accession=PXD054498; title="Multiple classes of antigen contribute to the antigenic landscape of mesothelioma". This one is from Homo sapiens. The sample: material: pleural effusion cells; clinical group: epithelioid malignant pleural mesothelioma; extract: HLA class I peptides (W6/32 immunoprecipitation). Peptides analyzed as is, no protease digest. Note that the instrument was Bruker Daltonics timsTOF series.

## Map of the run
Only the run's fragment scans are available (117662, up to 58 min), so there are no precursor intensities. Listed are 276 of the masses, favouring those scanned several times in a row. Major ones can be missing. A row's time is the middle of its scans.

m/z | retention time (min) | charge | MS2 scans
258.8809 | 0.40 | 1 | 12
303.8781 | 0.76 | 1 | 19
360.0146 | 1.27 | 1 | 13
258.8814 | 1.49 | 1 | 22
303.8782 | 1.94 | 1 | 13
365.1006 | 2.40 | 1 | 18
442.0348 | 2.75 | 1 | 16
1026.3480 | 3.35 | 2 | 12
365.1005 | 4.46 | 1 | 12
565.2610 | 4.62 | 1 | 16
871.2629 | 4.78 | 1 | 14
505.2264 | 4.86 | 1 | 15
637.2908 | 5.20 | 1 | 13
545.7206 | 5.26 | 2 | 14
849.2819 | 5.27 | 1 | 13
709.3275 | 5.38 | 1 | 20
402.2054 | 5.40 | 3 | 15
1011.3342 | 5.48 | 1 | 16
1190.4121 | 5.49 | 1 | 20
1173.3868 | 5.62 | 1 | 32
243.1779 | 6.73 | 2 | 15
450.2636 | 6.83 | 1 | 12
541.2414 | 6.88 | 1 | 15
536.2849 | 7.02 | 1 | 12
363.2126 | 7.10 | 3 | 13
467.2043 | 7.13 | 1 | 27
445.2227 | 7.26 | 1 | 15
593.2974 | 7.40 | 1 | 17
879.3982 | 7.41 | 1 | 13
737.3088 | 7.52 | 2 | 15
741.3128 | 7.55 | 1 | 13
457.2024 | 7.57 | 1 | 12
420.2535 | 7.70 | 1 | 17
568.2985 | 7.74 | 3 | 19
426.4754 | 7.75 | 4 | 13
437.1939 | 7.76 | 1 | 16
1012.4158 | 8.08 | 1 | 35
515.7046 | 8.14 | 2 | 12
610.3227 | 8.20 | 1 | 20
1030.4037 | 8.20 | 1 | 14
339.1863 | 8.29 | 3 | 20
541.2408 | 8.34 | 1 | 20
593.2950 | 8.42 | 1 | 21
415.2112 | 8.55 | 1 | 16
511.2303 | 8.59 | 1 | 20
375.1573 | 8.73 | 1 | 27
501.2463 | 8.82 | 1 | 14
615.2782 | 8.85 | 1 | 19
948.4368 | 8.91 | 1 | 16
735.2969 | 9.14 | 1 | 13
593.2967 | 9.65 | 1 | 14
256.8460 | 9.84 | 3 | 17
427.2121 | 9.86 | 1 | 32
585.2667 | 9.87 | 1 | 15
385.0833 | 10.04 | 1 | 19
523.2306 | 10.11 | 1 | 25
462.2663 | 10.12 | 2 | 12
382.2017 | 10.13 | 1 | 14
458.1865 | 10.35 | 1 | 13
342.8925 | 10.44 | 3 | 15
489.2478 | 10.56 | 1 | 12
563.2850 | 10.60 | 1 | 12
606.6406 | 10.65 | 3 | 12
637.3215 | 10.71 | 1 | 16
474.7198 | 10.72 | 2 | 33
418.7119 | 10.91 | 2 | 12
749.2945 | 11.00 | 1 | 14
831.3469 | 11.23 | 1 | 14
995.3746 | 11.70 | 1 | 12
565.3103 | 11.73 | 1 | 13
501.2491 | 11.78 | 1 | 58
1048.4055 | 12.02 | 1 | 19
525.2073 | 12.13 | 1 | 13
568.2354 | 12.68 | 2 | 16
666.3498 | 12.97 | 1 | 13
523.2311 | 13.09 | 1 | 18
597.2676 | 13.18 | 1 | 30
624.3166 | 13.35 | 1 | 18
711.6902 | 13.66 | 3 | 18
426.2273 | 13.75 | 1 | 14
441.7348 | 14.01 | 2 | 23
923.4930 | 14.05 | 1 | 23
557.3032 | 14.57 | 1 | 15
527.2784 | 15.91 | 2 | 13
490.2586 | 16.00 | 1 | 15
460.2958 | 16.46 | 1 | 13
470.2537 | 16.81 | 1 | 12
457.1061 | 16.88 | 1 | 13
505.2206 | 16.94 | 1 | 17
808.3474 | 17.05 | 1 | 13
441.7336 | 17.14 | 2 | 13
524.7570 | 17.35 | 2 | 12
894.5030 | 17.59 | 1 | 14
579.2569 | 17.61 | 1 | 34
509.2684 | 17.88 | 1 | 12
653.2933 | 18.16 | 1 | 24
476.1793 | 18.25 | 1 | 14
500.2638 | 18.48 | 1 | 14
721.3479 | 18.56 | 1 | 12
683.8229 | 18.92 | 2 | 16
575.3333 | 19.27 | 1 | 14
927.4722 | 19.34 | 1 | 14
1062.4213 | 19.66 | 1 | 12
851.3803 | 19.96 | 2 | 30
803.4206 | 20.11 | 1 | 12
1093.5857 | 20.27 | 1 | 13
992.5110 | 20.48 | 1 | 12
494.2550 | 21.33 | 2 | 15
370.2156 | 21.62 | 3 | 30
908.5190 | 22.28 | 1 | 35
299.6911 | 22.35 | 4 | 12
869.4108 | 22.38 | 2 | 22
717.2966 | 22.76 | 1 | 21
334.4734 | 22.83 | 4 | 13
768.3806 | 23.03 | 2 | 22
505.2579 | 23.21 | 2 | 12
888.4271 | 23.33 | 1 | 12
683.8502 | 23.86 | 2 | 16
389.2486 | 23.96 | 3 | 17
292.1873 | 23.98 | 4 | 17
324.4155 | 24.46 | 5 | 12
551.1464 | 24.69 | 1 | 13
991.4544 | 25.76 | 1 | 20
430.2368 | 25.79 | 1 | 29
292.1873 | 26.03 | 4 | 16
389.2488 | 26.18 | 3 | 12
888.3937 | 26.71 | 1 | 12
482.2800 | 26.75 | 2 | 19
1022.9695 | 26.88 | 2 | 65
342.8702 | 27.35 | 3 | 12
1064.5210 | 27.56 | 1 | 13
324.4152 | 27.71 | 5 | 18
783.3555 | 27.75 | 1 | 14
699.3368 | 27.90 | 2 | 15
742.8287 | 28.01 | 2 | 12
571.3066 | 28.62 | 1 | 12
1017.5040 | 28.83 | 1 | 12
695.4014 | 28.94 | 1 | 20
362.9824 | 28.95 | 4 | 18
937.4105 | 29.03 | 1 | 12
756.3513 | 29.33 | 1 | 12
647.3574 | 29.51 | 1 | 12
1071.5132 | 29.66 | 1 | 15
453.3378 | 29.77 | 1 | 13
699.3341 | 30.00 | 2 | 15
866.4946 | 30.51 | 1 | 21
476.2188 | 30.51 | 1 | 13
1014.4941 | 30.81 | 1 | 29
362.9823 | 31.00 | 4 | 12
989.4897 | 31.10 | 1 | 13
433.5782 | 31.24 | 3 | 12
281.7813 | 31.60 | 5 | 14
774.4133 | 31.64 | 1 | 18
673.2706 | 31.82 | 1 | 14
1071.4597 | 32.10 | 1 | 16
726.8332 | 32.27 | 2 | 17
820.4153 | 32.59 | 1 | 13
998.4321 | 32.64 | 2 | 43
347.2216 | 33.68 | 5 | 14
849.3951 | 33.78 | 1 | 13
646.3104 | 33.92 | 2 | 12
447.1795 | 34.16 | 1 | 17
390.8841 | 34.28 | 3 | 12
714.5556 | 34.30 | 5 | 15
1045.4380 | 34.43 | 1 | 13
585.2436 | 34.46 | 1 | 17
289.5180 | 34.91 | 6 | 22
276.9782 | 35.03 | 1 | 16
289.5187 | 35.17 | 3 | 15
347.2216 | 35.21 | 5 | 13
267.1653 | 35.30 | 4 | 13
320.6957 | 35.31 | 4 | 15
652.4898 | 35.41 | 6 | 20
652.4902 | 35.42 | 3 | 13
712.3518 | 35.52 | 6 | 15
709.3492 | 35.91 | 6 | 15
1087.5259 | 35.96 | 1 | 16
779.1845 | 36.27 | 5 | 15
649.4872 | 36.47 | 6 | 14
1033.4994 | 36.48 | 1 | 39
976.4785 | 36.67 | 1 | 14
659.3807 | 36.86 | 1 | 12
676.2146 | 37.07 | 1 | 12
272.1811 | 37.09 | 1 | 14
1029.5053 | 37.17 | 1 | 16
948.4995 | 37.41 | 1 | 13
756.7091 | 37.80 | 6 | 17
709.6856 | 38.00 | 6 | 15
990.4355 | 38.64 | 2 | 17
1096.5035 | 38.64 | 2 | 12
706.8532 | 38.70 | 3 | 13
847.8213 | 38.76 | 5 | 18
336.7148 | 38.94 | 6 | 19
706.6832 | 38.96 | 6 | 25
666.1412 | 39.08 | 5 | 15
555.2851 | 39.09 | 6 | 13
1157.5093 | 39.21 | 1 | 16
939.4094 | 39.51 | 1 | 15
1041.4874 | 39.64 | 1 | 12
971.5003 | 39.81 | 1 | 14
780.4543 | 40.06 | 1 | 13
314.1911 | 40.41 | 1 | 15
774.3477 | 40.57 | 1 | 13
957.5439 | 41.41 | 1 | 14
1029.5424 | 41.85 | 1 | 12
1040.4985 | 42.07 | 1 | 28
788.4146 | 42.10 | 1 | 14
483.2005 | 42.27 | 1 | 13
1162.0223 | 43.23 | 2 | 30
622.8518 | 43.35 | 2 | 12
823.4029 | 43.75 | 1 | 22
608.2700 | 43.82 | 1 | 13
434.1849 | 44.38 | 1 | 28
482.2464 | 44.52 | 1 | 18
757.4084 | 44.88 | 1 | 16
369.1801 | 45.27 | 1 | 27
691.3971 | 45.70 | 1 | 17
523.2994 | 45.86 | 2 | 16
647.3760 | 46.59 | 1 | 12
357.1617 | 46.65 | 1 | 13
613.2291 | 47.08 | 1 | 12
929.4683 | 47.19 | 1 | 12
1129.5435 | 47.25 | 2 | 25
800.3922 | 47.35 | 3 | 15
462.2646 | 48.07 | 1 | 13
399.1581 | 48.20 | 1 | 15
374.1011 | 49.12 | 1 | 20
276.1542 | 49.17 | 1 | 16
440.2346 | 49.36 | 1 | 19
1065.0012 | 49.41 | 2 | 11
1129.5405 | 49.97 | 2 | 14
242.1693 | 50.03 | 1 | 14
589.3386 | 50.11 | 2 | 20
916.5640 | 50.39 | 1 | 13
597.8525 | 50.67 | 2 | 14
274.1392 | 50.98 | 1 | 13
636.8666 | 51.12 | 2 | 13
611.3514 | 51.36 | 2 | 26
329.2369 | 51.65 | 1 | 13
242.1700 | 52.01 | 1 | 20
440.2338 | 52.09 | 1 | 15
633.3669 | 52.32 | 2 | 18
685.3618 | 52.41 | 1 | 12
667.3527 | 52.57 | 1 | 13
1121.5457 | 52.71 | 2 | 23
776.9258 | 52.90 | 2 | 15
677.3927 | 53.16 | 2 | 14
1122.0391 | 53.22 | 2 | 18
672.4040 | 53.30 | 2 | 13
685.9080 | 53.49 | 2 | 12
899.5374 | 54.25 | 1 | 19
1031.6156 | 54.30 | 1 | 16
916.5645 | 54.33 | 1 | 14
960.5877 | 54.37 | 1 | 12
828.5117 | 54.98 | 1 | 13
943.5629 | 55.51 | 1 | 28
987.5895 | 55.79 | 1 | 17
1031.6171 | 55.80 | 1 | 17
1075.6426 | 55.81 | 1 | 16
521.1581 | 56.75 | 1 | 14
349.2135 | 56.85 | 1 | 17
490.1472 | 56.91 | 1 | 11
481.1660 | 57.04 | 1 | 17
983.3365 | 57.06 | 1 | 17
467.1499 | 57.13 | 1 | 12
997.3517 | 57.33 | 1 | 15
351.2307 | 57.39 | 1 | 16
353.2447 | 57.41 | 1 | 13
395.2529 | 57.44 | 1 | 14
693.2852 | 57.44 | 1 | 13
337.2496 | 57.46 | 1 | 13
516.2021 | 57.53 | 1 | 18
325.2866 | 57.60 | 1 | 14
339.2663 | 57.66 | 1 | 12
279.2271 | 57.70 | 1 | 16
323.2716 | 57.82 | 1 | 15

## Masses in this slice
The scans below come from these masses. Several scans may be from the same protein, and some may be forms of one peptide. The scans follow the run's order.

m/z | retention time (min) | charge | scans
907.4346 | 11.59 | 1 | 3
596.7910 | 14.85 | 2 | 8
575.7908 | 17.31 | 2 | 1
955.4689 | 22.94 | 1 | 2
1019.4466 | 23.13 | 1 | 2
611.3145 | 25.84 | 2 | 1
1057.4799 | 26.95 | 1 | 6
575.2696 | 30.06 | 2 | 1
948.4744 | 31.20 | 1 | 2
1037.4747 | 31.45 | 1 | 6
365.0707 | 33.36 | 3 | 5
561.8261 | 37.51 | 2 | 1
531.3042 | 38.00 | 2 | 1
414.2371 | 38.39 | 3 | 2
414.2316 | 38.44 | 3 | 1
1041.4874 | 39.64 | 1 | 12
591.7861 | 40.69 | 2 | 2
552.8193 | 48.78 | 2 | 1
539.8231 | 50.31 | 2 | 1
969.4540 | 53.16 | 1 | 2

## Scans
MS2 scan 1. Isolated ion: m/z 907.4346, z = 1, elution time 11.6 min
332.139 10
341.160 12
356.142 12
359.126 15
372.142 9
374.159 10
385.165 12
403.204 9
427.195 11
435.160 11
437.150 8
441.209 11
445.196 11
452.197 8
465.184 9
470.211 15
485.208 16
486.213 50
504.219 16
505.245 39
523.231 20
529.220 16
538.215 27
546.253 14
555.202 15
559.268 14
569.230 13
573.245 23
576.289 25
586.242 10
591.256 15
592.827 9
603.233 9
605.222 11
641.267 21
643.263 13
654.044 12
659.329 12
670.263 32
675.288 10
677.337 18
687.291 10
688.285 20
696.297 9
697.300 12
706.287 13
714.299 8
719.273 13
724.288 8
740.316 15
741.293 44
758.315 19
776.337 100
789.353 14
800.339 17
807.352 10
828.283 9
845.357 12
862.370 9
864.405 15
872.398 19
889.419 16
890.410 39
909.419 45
Putative IDs: {"TETATSNAL": 0.99}
From: Probable helicase with zinc finger domain (HELZ, P42694)
Peak labels: b3 332.14 | internal-ATSN 374.16 | b4-H2O 385.17 | b5-H2O 486.21 | b5 504.22 | y5 505.25 | y6-NH3 559.27 | b6-H2O 573.25 | y6 576.29 | b6 591.26 | y7-H2O 659.33 | y7 677.34 | b7-H2O 687.29 | b7-NH3 688.29 | b8-H2O 758.32 | b8 776.34 | y8-NH3 789.35 | precursor-H2O 889.42 | precursor-NH3 890.41

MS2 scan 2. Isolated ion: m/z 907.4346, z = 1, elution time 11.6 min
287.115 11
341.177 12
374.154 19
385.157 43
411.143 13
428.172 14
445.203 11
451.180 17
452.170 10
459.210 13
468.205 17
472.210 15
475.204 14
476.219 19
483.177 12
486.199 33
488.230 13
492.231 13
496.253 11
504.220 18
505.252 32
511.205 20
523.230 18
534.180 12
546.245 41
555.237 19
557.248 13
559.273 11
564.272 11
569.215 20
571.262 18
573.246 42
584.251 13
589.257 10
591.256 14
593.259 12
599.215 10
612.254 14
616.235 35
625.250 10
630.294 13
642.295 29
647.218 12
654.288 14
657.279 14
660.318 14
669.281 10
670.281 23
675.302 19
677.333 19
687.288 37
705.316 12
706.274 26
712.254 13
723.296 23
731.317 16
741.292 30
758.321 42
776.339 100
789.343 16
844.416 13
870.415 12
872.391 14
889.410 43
Same precursor as scan 1 and at about the same time. Recurring here: scan 1's b5, b6, b8, y5 and y7.
Putative IDs: {"TETATSNAL": 0.99}
From: Probable helicase with zinc finger domain (HELZ, P42694)
Peak labels: b4-H2O 385.16 | b5-H2O 486.20 | y5-NH3 488.23 | b5 504.22 | y5 505.25 | y6-NH3 559.27 | b6-H2O 573.25 | b6 591.26 | y7-NH3 660.32 | y7 677.33 | b7-H2O 687.29 | b7 705.32 | b8-H2O 758.32 | b8 776.34 | y8-NH3 789.34 | precursor-H2O 889.41

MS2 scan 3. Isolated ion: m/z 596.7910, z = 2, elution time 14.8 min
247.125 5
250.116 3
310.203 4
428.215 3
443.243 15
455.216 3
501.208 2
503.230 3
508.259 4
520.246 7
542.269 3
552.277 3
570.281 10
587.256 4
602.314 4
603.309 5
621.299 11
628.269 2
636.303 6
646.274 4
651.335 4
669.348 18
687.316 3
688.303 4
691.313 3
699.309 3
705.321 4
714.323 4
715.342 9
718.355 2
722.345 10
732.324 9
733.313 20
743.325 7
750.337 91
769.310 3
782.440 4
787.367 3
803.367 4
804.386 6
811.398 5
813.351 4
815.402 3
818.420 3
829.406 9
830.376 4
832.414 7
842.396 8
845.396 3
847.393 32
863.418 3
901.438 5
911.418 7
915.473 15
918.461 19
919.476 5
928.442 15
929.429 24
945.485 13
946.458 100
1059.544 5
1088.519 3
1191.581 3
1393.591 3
Putative IDs: unassigned

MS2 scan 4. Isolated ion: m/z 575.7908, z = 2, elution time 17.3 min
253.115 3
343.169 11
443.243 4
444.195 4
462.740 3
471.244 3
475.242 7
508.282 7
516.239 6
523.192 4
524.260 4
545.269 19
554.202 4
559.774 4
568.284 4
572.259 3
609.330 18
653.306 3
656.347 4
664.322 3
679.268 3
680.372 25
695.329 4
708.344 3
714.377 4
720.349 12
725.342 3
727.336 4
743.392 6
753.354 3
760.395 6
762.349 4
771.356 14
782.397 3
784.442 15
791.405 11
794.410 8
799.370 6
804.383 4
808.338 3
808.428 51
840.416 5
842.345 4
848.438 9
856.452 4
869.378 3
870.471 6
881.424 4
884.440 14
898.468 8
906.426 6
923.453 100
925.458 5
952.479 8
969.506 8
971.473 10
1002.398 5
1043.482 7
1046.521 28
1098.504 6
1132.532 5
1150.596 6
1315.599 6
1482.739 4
Putative IDs: {"NLDQATRVAY": 0.99}
From: Structural maintenance of chromosomes protein 4 (SMC4, Q9NTJ3)
Peak labels: y2 253.12 | y4 508.28 | y5 609.33 | y6 680.37 | y7-NH3 791.41 | y7 808.43 | a8 870.47 | b8-NH3 881.42 | b8 898.47 | y8-NH3 906.43 | y8 923.45 | b9-NH3 952.48 | b9 969.51

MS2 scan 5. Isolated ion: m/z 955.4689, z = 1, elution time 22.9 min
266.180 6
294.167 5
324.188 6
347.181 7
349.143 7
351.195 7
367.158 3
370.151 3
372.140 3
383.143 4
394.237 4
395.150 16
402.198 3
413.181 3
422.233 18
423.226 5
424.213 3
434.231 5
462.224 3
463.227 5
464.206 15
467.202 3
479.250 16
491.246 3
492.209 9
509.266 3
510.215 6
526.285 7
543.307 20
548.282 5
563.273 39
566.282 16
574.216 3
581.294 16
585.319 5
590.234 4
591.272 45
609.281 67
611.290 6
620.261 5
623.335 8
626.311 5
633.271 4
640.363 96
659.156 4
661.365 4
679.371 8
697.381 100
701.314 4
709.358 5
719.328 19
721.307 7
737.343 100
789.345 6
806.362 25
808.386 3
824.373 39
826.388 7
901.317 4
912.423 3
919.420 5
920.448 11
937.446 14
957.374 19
Putative IDs: {"EEGPPVQSL": 0.99}
From: HCLS1-binding protein 3 (HS1BP3, Q53T59)
Peak labels: internal-GPPV 351.20 | b4-H2O 395.15 | internal-PPVQ 422.23 | b5-H2O 492.21 | internal-PPVQS 509.27 | b5 510.22 | y5-NH3 526.29 | y5 543.31 | a6 581.29 | b6-H2O 591.27 | b6 609.28 | y6-NH3 623.34 | y6 640.36 | y7-H2O 679.37 | y7 697.38 | b7-H2O 719.33 | b7 737.34 | b8-H2O 806.36 | b8 824.37 | precursor-H2O 937.45

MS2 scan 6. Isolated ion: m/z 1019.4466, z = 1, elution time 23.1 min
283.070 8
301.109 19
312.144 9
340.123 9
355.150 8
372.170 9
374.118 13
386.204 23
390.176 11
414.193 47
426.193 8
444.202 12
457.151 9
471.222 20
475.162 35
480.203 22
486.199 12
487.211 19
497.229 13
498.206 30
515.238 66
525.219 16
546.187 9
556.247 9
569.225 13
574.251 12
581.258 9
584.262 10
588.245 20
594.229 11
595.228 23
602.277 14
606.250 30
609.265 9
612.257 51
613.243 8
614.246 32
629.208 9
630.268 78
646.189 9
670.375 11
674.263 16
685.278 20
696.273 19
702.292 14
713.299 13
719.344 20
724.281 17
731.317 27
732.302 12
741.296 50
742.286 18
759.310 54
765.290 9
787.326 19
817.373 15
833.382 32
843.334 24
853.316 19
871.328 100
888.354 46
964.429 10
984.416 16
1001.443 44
Putative IDs: {"GENLTDEEL": 0.99}
From: Centrin-2 (CETN2, P41208) (or a close relative)
Peak labels: b3 301.11 | y3-H2O 372.17 | internal-DEE 374.12 | a4 386.20 | y3 390.18 | b4 414.19 | internal-NLTD 444.20 | internal-TDEE 475.16 | y4-H2O 487.21 | b5-H2O 497.23 | b5-NH3 498.21 | b5 515.24 | y5-H2O 588.25 | a6 602.28 | y5 606.25 | b6-H2O 612.26 | b6-NH3 613.24 | b6 630.27 | y6 719.34 | a7 731.32 | b7-H2O 741.30 | b7-NH3 742.29 | b7 759.31 | y7 833.38 | b8-NH3 871.33 | b8 888.35 | precursor-H2O 1001.44

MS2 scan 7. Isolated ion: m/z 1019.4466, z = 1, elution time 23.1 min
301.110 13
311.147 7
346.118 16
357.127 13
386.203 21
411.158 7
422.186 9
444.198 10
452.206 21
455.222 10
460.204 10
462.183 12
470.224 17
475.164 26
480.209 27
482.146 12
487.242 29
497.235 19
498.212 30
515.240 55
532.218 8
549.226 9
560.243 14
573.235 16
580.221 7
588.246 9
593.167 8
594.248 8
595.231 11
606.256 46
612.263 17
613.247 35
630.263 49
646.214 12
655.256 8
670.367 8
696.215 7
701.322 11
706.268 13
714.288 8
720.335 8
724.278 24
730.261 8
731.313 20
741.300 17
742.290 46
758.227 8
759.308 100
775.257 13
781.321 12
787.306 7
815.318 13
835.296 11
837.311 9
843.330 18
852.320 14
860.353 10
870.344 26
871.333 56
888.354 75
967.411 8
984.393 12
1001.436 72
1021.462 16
The same precursor as scan 6 and at about the same time. Shared peaks include that scan's b3, b5, b6, b7, b8 and y5.
Putative IDs: {"GENLTDEEL": 0.99}
From: Centrin-2 (CETN2, P41208) (or a close relative)
Peak labels: b3 301.11 | internal-TDE 346.12 | internal-NLTD 444.20 | internal-TDEE 475.16 | a5 487.24 | b5-H2O 497.24 | b5-NH3 498.21 | b5 515.24 | y5-H2O 588.25 | y5 606.26 | b6-H2O 612.26 | b6-NH3 613.25 | b6 630.26 | y6-H2O 701.32 | a7 731.31 | b7-H2O 741.30 | b7-NH3 742.29 | b7 759.31 | a8 860.35 | b8-H2O 870.34 | b8-NH3 871.33 | b8 888.35 | precursor-H2O 1001.44

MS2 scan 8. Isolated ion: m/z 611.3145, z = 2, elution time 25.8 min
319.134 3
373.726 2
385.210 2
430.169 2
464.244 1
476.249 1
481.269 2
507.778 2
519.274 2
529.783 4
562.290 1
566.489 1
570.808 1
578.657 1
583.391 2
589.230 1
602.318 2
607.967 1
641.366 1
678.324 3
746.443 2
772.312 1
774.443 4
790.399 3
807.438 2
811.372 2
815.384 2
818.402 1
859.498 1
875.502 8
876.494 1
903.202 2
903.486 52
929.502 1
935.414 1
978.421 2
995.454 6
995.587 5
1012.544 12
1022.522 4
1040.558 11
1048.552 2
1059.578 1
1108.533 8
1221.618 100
Putative IDs: {"LLDRLYEHY": 0.99}
From: Probable helicase with zinc finger domain (HELZ, P42694)
Peak labels: y2 319.13 | internal-LDR 385.21 | y3-H2O 430.17 | b4-NH3 481.27 | internal-RLYE 562.29 | precursor-H2O++ 602.32 | a6 746.44 | b6 774.44 | a7 875.50 | a7 isotope 876.49 | b7 903.49 | y7-NH3 978.42 | y7 995.45 | a8 1012.54 | b8-H2O 1022.52 | b8 1040.56 | y8 1108.53 | precursor 1221.62

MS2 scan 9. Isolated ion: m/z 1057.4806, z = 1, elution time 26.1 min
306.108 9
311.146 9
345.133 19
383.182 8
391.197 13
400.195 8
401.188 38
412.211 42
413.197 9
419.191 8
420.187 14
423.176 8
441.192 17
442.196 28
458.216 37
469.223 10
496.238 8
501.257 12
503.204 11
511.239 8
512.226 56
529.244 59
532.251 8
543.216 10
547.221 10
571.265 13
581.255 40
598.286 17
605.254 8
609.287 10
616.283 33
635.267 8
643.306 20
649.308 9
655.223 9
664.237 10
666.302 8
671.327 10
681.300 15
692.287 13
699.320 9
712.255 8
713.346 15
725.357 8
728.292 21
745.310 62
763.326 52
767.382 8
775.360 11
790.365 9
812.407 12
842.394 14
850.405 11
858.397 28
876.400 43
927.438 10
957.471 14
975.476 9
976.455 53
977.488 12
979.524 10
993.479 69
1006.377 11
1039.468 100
Putative IDs: {"QSEIASM[Oxidation]LY": 0.99}
From: KN motif and ankyrin repeat domain-containing protein 2 (KANK2, Q63ZY3)
Peak labels: internal-ASM[Oxidation] 306.11 | b3 345.13 | internal-IASM[Oxidation] 419.19 | b4-NH3 441.19 | y3 442.20 | b4 458.22 | a5 501.26 | b5-H2O 511.24 | b5-NH3 512.23 | b5 529.24 | b6-H2O 598.29 | b6 616.28 | b7-CH4SO 699.32 | y6 713.35 | b7-H2O 745.31 | b7 763.33 | b8-CH4SO 812.41 | y7 842.39 | b8-H2O 858.40 | b8 876.40 | precursor-CH4SO 993.48 | precursor-H2O 1039.47

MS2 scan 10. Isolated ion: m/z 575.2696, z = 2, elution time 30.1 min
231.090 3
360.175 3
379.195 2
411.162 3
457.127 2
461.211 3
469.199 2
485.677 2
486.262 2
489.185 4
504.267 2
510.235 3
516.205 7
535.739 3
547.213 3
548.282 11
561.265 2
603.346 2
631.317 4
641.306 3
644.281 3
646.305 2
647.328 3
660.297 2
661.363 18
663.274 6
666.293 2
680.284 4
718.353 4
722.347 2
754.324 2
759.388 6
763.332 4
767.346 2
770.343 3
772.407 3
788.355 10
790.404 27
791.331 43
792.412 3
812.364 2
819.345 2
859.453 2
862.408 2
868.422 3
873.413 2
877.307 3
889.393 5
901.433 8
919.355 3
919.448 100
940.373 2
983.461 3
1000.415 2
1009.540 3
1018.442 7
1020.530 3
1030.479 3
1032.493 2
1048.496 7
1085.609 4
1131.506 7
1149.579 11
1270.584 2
Putative IDs: {"TEEEIRMEL": 0.99}
From: KN motif and ankyrin repeat domain-containing protein 2 (KANK2, Q63ZY3)
Peak labels: b4 489.19 | y4 548.28 | y5 661.36 | y6-H2O 772.41 | y6 790.40 | b7 889.39 | y7-H2O 901.43 | y7 919.45 | b8 1018.44 | y8-H2O 1030.48 | y8 1048.50

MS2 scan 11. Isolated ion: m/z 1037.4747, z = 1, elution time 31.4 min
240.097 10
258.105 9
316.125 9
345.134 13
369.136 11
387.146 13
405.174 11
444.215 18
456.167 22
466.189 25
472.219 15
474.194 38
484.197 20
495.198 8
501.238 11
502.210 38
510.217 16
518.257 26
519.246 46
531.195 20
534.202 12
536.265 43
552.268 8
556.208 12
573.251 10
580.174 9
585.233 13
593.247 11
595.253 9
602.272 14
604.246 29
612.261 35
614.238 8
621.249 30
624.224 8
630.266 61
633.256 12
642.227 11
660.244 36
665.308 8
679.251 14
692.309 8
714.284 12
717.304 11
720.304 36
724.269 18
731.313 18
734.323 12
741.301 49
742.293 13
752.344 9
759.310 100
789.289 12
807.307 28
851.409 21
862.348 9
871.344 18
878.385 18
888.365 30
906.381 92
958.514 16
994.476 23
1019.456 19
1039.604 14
Putative IDs: {"GEVSEQEFL": 0.99}
From: Centrin-2 (CETN2, P41208)
Peak labels: internal-EQ-H2O 240.10 | internal-EQ 258.11 | internal-SEQ 345.13 | internal-EQE-H2O 369.14 | internal-EQE 387.15 | internal-QEF 405.17 | b5-H2O 484.20 | b5 502.21 | y4-H2O 518.26 | y4-NH3 519.25 | y4 536.27 | a6 602.27 | b6-H2O 612.26 | b6 630.27 | y5 665.31 | a7 731.31 | y6-H2O 734.32 | b7-H2O 741.30 | b7-NH3 742.29 | y6 752.34 | b7 759.31 | y7 851.41 | a8 878.39 | b8-H2O 888.37 | b8 906.38 | precursor-H2O 1019.46

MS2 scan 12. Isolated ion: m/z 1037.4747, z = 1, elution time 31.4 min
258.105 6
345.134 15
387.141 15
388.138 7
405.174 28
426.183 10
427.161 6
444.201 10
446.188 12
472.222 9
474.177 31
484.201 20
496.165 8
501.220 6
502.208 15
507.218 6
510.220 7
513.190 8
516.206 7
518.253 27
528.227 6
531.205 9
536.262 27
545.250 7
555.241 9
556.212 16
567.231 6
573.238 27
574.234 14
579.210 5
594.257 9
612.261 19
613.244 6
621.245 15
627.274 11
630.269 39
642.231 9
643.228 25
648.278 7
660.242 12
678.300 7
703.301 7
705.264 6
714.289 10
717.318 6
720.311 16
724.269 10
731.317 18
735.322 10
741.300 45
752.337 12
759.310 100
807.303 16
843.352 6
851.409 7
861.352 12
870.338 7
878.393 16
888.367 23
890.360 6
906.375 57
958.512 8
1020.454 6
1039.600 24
The same precursor as scan 11 and at about the same time. Recurring here: that scan's b5, b6, b7, b8, y4, y6 and y7.
Putative IDs: {"GEVSEQEFL": 0.99}
From: Centrin-2 (CETN2, P41208)
Peak labels: internal-EQ 258.11 | internal-SEQ 345.13 | internal-EQE 387.14 | internal-EQE isotope 388.14 | internal-QEF 405.17 | internal-VSEQ 444.20 | internal-SEQE 474.18 | b5-H2O 484.20 | b5 502.21 | y4-H2O 518.25 | y4 536.26 | b6-H2O 612.26 | b6-NH3 613.24 | b6 630.27 | y5-NH3 648.28 | a7 731.32 | y6-NH3 735.32 | b7-H2O 741.30 | y6 752.34 | b7 759.31 | y7 851.41 | b8-H2O 888.37 | b8 906.38 | precursor-NH3 1020.45

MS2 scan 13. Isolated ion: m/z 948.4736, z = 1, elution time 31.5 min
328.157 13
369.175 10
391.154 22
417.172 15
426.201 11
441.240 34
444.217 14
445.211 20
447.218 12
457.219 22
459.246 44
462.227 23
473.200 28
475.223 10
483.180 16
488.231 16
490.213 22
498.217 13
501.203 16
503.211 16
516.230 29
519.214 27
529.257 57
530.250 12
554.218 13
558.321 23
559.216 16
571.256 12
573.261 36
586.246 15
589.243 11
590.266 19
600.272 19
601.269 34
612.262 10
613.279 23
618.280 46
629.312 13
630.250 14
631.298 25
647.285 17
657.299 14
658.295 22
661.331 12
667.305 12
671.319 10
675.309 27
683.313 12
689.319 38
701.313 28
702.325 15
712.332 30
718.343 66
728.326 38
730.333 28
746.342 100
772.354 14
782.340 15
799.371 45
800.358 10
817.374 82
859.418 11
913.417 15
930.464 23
Putative IDs: {"GEGFVQGAAL": 0.99}
From: Zinc finger protein 787 (ZNF787, Q6DD87)
Peak labels: internal-QGAA 328.16 | b4 391.15 | y5 459.25 | a5 462.23 | b5 490.21 | y6 558.32 | b6-H2O 600.27 | b6-NH3 601.27 | b6 618.28 | b7-H2O 657.30 | b7-NH3 658.30 | b7 675.31 | a8 718.34 | b8-H2O 728.33 | b8 746.34 | b9-H2O 799.37 | b9-NH3 800.36 | b9 817.37 | precursor-H2O 930.46

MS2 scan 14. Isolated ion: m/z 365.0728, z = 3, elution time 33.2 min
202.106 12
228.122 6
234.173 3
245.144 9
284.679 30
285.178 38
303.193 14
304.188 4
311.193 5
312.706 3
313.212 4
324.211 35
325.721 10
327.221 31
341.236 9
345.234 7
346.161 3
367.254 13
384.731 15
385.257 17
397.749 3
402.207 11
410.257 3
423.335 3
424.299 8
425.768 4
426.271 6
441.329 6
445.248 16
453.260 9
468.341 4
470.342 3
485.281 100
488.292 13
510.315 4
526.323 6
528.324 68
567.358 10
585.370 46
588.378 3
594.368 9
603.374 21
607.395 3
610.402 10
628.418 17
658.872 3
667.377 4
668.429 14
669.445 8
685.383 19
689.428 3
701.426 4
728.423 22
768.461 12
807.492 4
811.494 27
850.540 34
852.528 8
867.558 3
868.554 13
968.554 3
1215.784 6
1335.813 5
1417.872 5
Putative IDs: unknown

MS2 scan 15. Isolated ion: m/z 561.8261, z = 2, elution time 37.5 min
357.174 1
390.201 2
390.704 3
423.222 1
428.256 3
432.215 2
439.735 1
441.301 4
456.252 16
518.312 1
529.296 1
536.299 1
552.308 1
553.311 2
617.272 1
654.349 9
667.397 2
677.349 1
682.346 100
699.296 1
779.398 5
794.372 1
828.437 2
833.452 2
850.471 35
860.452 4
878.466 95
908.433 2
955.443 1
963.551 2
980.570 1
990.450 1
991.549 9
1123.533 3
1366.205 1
Putative IDs: {"REAVPEPVLL": 0.99}
From: Transforming growth factor beta-1 proprotein (TGFB1, P01137)
Peak labels: b7++ 390.20 | internal-VPEP 423.22 | a4 428.26 | b8++ 439.74 | y4 441.30 | b4 456.25 | internal-PEPVL 536.30 | a6 654.35 | y6 667.40 | b6 682.35 | b7 779.40 | a8 850.47 | b8-H2O 860.45 | b8 878.47 | a9 963.55 | b9 991.55

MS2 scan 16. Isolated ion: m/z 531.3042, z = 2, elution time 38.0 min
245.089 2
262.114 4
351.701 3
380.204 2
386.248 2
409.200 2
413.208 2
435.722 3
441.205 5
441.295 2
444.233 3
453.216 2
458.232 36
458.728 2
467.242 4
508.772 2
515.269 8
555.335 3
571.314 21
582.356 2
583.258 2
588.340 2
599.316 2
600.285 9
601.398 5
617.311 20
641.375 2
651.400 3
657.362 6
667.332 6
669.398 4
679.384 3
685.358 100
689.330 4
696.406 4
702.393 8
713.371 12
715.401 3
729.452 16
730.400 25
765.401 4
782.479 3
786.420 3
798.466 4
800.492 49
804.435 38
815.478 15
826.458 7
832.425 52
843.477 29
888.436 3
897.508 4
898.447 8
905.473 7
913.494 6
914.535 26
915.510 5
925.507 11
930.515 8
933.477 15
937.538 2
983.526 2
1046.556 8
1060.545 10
Putative IDs: {"FNAQRIISL": 0.99}
From: Transcription regulator protein BACH1 (BACH1, O14867)
Peak labels: b2-NH3 245.09 | b2 262.11 | b5-NH3 600.29 | y5 601.40 | b5 617.31 | a6 702.39 | b6-NH3 713.37 | y6 729.45 | b6 730.40 | y7-H2O 782.48 | y7 800.49 | a7 815.48 | b7-NH3 826.46 | b7 843.48 | y8-NH3 897.51 | y8 914.54 | b8 930.52

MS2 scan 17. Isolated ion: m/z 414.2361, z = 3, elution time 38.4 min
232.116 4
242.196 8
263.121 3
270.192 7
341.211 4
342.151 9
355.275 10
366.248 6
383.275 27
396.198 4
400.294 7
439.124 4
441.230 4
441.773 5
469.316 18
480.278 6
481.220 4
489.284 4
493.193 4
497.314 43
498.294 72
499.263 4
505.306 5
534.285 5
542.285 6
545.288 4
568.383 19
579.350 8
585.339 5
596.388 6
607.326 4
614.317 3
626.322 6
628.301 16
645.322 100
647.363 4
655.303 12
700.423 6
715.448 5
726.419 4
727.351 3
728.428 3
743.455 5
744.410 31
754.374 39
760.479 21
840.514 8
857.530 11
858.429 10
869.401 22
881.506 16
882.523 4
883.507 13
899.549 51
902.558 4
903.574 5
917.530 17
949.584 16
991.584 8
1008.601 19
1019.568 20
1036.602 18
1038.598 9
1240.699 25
Putative IDs: {"RILNVFRHW": 0.99}
From: Son of sevenless homolog 2 (SOS2, Q07890)
Peak labels: a2 242.20 | b2 270.19 | internal-ILN 341.21 | y2 342.15 | a3 355.28 | b3-NH3 366.25 | b3 383.28 | internal-FRH 441.23 | b7-NH3++ 441.77 | a4 469.32 | b4-NH3 480.28 | y3-NH3 481.22 | b4 497.31 | y8-NH3++ 534.29 | a5 568.38 | b5-NH3 579.35 | b5 596.39 | y4-NH3 628.30 | y4 645.32 | a6 715.45 | b6-NH3 726.42 | y5-NH3 727.35 | b6 743.46 | y6 858.43 | b7-NH3 882.52 | b7 899.55 | b8-NH3 1019.57 | b8 1036.60 | precursor 1240.70

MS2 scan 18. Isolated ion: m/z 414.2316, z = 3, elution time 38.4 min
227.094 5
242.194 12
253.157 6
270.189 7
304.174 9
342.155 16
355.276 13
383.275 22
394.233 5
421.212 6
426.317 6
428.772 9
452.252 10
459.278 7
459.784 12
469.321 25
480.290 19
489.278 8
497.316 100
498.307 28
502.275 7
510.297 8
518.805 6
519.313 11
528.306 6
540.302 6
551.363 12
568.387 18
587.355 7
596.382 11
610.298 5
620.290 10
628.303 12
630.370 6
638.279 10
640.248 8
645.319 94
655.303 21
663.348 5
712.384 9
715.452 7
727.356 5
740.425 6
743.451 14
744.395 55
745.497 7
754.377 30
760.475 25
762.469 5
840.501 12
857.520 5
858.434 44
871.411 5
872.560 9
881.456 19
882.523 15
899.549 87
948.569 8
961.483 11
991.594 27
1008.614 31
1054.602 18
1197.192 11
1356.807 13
The same precursor as scan 17 and at about the same time. Shared peaks include scan 17's b3, b4, b5, b6, b7, y2, y4 and y6.
Putative IDs: {"RILNVFRHW": 0.90}
From: Son of sevenless homolog 2 (SOS2, Q07890)
Peak labels: a2 242.19 | b2 270.19 | internal-FR 304.17 | y2 342.16 | a3 355.28 | b3 383.28 | y6-NH3++ 421.21 | a4 469.32 | b4-NH3 480.29 | b4 497.32 | b8-NH3++ 510.30 | b8++ 518.81 | internal-VFRH 540.30 | a5 568.39 | b5 596.38 | y4-NH3 628.30 | y4 645.32 | a6 715.45 | y5-NH3 727.36 | b6 743.45 | y5 744.40 | y6 858.43 | b7-NH3 882.52 | b7 899.55

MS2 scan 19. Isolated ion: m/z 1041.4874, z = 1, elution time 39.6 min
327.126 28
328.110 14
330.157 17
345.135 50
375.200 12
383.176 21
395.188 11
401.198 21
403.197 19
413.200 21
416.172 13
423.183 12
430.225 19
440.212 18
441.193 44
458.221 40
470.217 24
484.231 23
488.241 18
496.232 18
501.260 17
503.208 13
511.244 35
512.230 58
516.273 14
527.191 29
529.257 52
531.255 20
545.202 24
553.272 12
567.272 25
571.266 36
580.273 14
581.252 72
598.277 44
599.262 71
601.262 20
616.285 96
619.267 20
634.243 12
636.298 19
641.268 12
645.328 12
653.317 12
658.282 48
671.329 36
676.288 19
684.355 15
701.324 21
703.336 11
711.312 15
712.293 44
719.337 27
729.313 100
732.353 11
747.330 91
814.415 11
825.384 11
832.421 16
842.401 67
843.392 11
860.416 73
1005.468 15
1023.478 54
Against scan 9, the neutral mass is about 15.99 Da lighter. The peaks in common include that scan's b3, b4, b5 and b6. Moved by the same mass: that scan's b7 to 747.33, b8 to 860.42.
Putative IDs: {"QSEIASMLY": 0.99}
From: KN motif and ankyrin repeat domain-containing protein 2 (KANK2, Q63ZY3)
Peak labels: b3 345.14 | internal-SEIA 401.20 | internal-IASM 403.20 | a4 430.23 | b4-H2O 440.21 | b4-NH3 441.19 | b4 458.22 | a5 501.26 | b5-H2O 511.24 | b5-NH3 512.23 | b5 529.26 | b6-H2O 598.28 | b6-NH3 599.26 | b6 616.29 | a7 719.34 | b7-H2O 729.31 | b7 747.33 | a8 832.42 | b8-H2O 842.40 | b8-NH3 843.39 | b8 860.42 | precursor-H2O 1023.48

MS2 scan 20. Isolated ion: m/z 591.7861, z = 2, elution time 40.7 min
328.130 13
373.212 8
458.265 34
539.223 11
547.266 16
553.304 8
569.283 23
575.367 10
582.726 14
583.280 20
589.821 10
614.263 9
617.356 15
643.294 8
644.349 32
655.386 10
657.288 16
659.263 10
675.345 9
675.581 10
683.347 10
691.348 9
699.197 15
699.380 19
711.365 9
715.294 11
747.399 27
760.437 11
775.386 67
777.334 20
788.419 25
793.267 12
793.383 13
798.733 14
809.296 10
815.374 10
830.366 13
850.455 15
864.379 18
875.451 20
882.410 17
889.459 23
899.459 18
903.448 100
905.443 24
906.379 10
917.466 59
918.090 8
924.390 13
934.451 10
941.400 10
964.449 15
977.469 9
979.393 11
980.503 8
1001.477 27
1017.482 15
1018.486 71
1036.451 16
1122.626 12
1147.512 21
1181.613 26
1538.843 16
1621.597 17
Putative IDs: {"STLRWMQNF": 0.90}
From: Bridge-like lipid transfer protein family member 2 (BLTP2, Q14667)
Peak labels: b4 458.27 | y4 539.22 | precursor-NH3++ 583.28 | b5 644.35 | a6 747.40 | b6 775.39 | y6-NH3 864.38 | a7 875.45 | b7 903.45 | y7-NH3 977.47 | b8 1017.48

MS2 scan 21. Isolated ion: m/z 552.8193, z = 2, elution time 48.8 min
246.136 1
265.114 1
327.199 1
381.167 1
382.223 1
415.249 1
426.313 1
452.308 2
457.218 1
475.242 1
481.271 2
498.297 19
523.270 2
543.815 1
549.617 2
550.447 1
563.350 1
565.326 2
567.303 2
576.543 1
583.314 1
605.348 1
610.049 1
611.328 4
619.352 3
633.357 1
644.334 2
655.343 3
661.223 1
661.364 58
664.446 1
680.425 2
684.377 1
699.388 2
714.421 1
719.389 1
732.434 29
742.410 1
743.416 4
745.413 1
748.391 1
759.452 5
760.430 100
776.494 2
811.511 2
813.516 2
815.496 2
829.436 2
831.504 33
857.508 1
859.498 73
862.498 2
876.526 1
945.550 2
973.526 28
Putative IDs: {"RLLDYVVNI": 0.85}
From: KN motif and ankyrin repeat domain-containing protein 2 (KANK2, Q63ZY3)
Peak labels: y2 246.14 | y3-H2O 327.20 | b4-NH3 481.27 | b4 498.30 | precursor-H2O++ 543.82 | a5 633.36 | b5-NH3 644.33 | b5 661.36 | a6 732.43 | b6-H2O 742.41 | b6-NH3 743.42 | b6 760.43 | a7 831.50 | b7 859.50 | a8 945.55 | b8 973.53

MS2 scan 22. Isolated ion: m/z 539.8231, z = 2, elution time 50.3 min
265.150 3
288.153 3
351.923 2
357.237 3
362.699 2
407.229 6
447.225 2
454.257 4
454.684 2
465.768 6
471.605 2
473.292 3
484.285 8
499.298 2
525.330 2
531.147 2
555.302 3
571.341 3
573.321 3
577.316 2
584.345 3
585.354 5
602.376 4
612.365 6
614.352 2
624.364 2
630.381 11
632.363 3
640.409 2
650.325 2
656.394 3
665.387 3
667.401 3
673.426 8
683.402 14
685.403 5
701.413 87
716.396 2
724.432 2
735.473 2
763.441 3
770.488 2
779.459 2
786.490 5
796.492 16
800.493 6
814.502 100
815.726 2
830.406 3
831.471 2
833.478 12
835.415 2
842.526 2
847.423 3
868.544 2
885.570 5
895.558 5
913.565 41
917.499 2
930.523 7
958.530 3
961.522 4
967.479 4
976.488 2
Putative IDs: {"KTLSSLALVF": 0.75}
From: Structural maintenance of chromosomes protein 4 (SMC4, Q9NTJ3), if the peptide is right
Peak labels: y2 265.15 | internal-LSS 288.15 | b5-H2O 499.30 | a6 602.38 | b6-H2O 612.37 | b6 630.38 | a7 673.43 | b7-H2O 683.40 | b7 701.41 | b8-H2O 796.49 | b8 814.50 | y8-H2O 831.47 | a9 885.57 | b9-H2O 895.56 | b9 913.57

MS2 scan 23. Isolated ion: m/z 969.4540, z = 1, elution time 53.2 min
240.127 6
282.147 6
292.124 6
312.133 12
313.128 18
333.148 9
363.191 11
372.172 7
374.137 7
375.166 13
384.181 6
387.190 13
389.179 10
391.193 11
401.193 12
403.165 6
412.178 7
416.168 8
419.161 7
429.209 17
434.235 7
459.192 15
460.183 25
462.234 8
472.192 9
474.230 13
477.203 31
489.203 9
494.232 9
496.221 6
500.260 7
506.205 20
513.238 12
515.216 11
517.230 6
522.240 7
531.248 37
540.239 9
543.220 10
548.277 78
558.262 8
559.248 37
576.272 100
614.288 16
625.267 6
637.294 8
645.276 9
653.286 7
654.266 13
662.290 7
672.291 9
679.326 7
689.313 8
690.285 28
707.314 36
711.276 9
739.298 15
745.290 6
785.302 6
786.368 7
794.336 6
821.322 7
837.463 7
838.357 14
Putative IDs: {"NAFSGVMML": 0.99}
From: Ethylmalonyl-CoA decarboxylase (ECHDC1, Q9NTX5)
Peak labels: internal-FSG 292.12 | b3 333.15 | internal-SGVM 375.17 | internal-FSGV 391.19 | b4-NH3 403.17 | b5-H2O 459.19 | b5-NH3 460.18 | b5 477.20 | a6 548.28 | b6-H2O 558.26 | b6-NH3 559.25 | b6 576.27 | y6 637.29 | b7-H2O 689.31 | b7-NH3 690.29 | b7 707.31 | b8-NH3 821.32 | b8 838.36

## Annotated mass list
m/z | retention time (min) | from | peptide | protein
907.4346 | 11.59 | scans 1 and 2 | TETATSNAL | HELZ
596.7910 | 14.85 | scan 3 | unassigned | -
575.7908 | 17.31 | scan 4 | NLDQATRVAY | SMC4
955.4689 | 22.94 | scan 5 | EEGPPVQSL | HS1BP3
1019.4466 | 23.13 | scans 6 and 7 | GENLTDEEL | CETN2 (or a close relative)
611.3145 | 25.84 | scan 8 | LLDRLYEHY | HELZ
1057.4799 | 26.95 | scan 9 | QSEIASM[Oxidation]LY | KANK2
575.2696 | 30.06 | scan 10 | TEEEIRMEL | KANK2
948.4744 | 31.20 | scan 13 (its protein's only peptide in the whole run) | GEGFVQGAAL | ZNF787 (rests on one peptide)
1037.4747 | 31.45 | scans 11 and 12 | GEVSEQEFL | CETN2
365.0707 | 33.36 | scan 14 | unassigned | -
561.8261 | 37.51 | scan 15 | REAVPEPVLL | TGFB1
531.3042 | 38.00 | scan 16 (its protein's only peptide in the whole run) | FNAQRIISL | BACH1 (rests on one peptide)
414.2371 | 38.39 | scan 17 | RILNVFRHW | SOS2
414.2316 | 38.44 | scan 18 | RILNVFRHW | SOS2
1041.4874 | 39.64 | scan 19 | QSEIASMLY | KANK2
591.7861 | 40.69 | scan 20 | STLRWMQNF | BLTP2
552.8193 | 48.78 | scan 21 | RLLDYVVNI | KANK2
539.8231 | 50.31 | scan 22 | KTLSSLALVF (uncertain) | SMC4, if the peptide is right
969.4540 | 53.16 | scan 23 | NAFSGVMML | ECHDC1

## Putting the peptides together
- Scans 1, 2 and 8: 2 peptides of Probable helicase with zinc finger domain (HELZ, P42694). These scans cover residues 142-150 and 844-852 of its 1942 residues.
- Scans 6, 7, 11 and 12: 2 peptides of Centrin-2 (CETN2, P41208). These scans cover residues 134-142 and 155-163 of its 172 residues. 1 of the peptides could also come from a close relative.
- Scans 9, 10, 19 and 21: 3 peptides of KN motif and ankyrin repeat domain-containing protein 2 (KANK2, Q63ZY3). These scans cover residues 582-590, 654-662 and 818-826 of its 851 residues.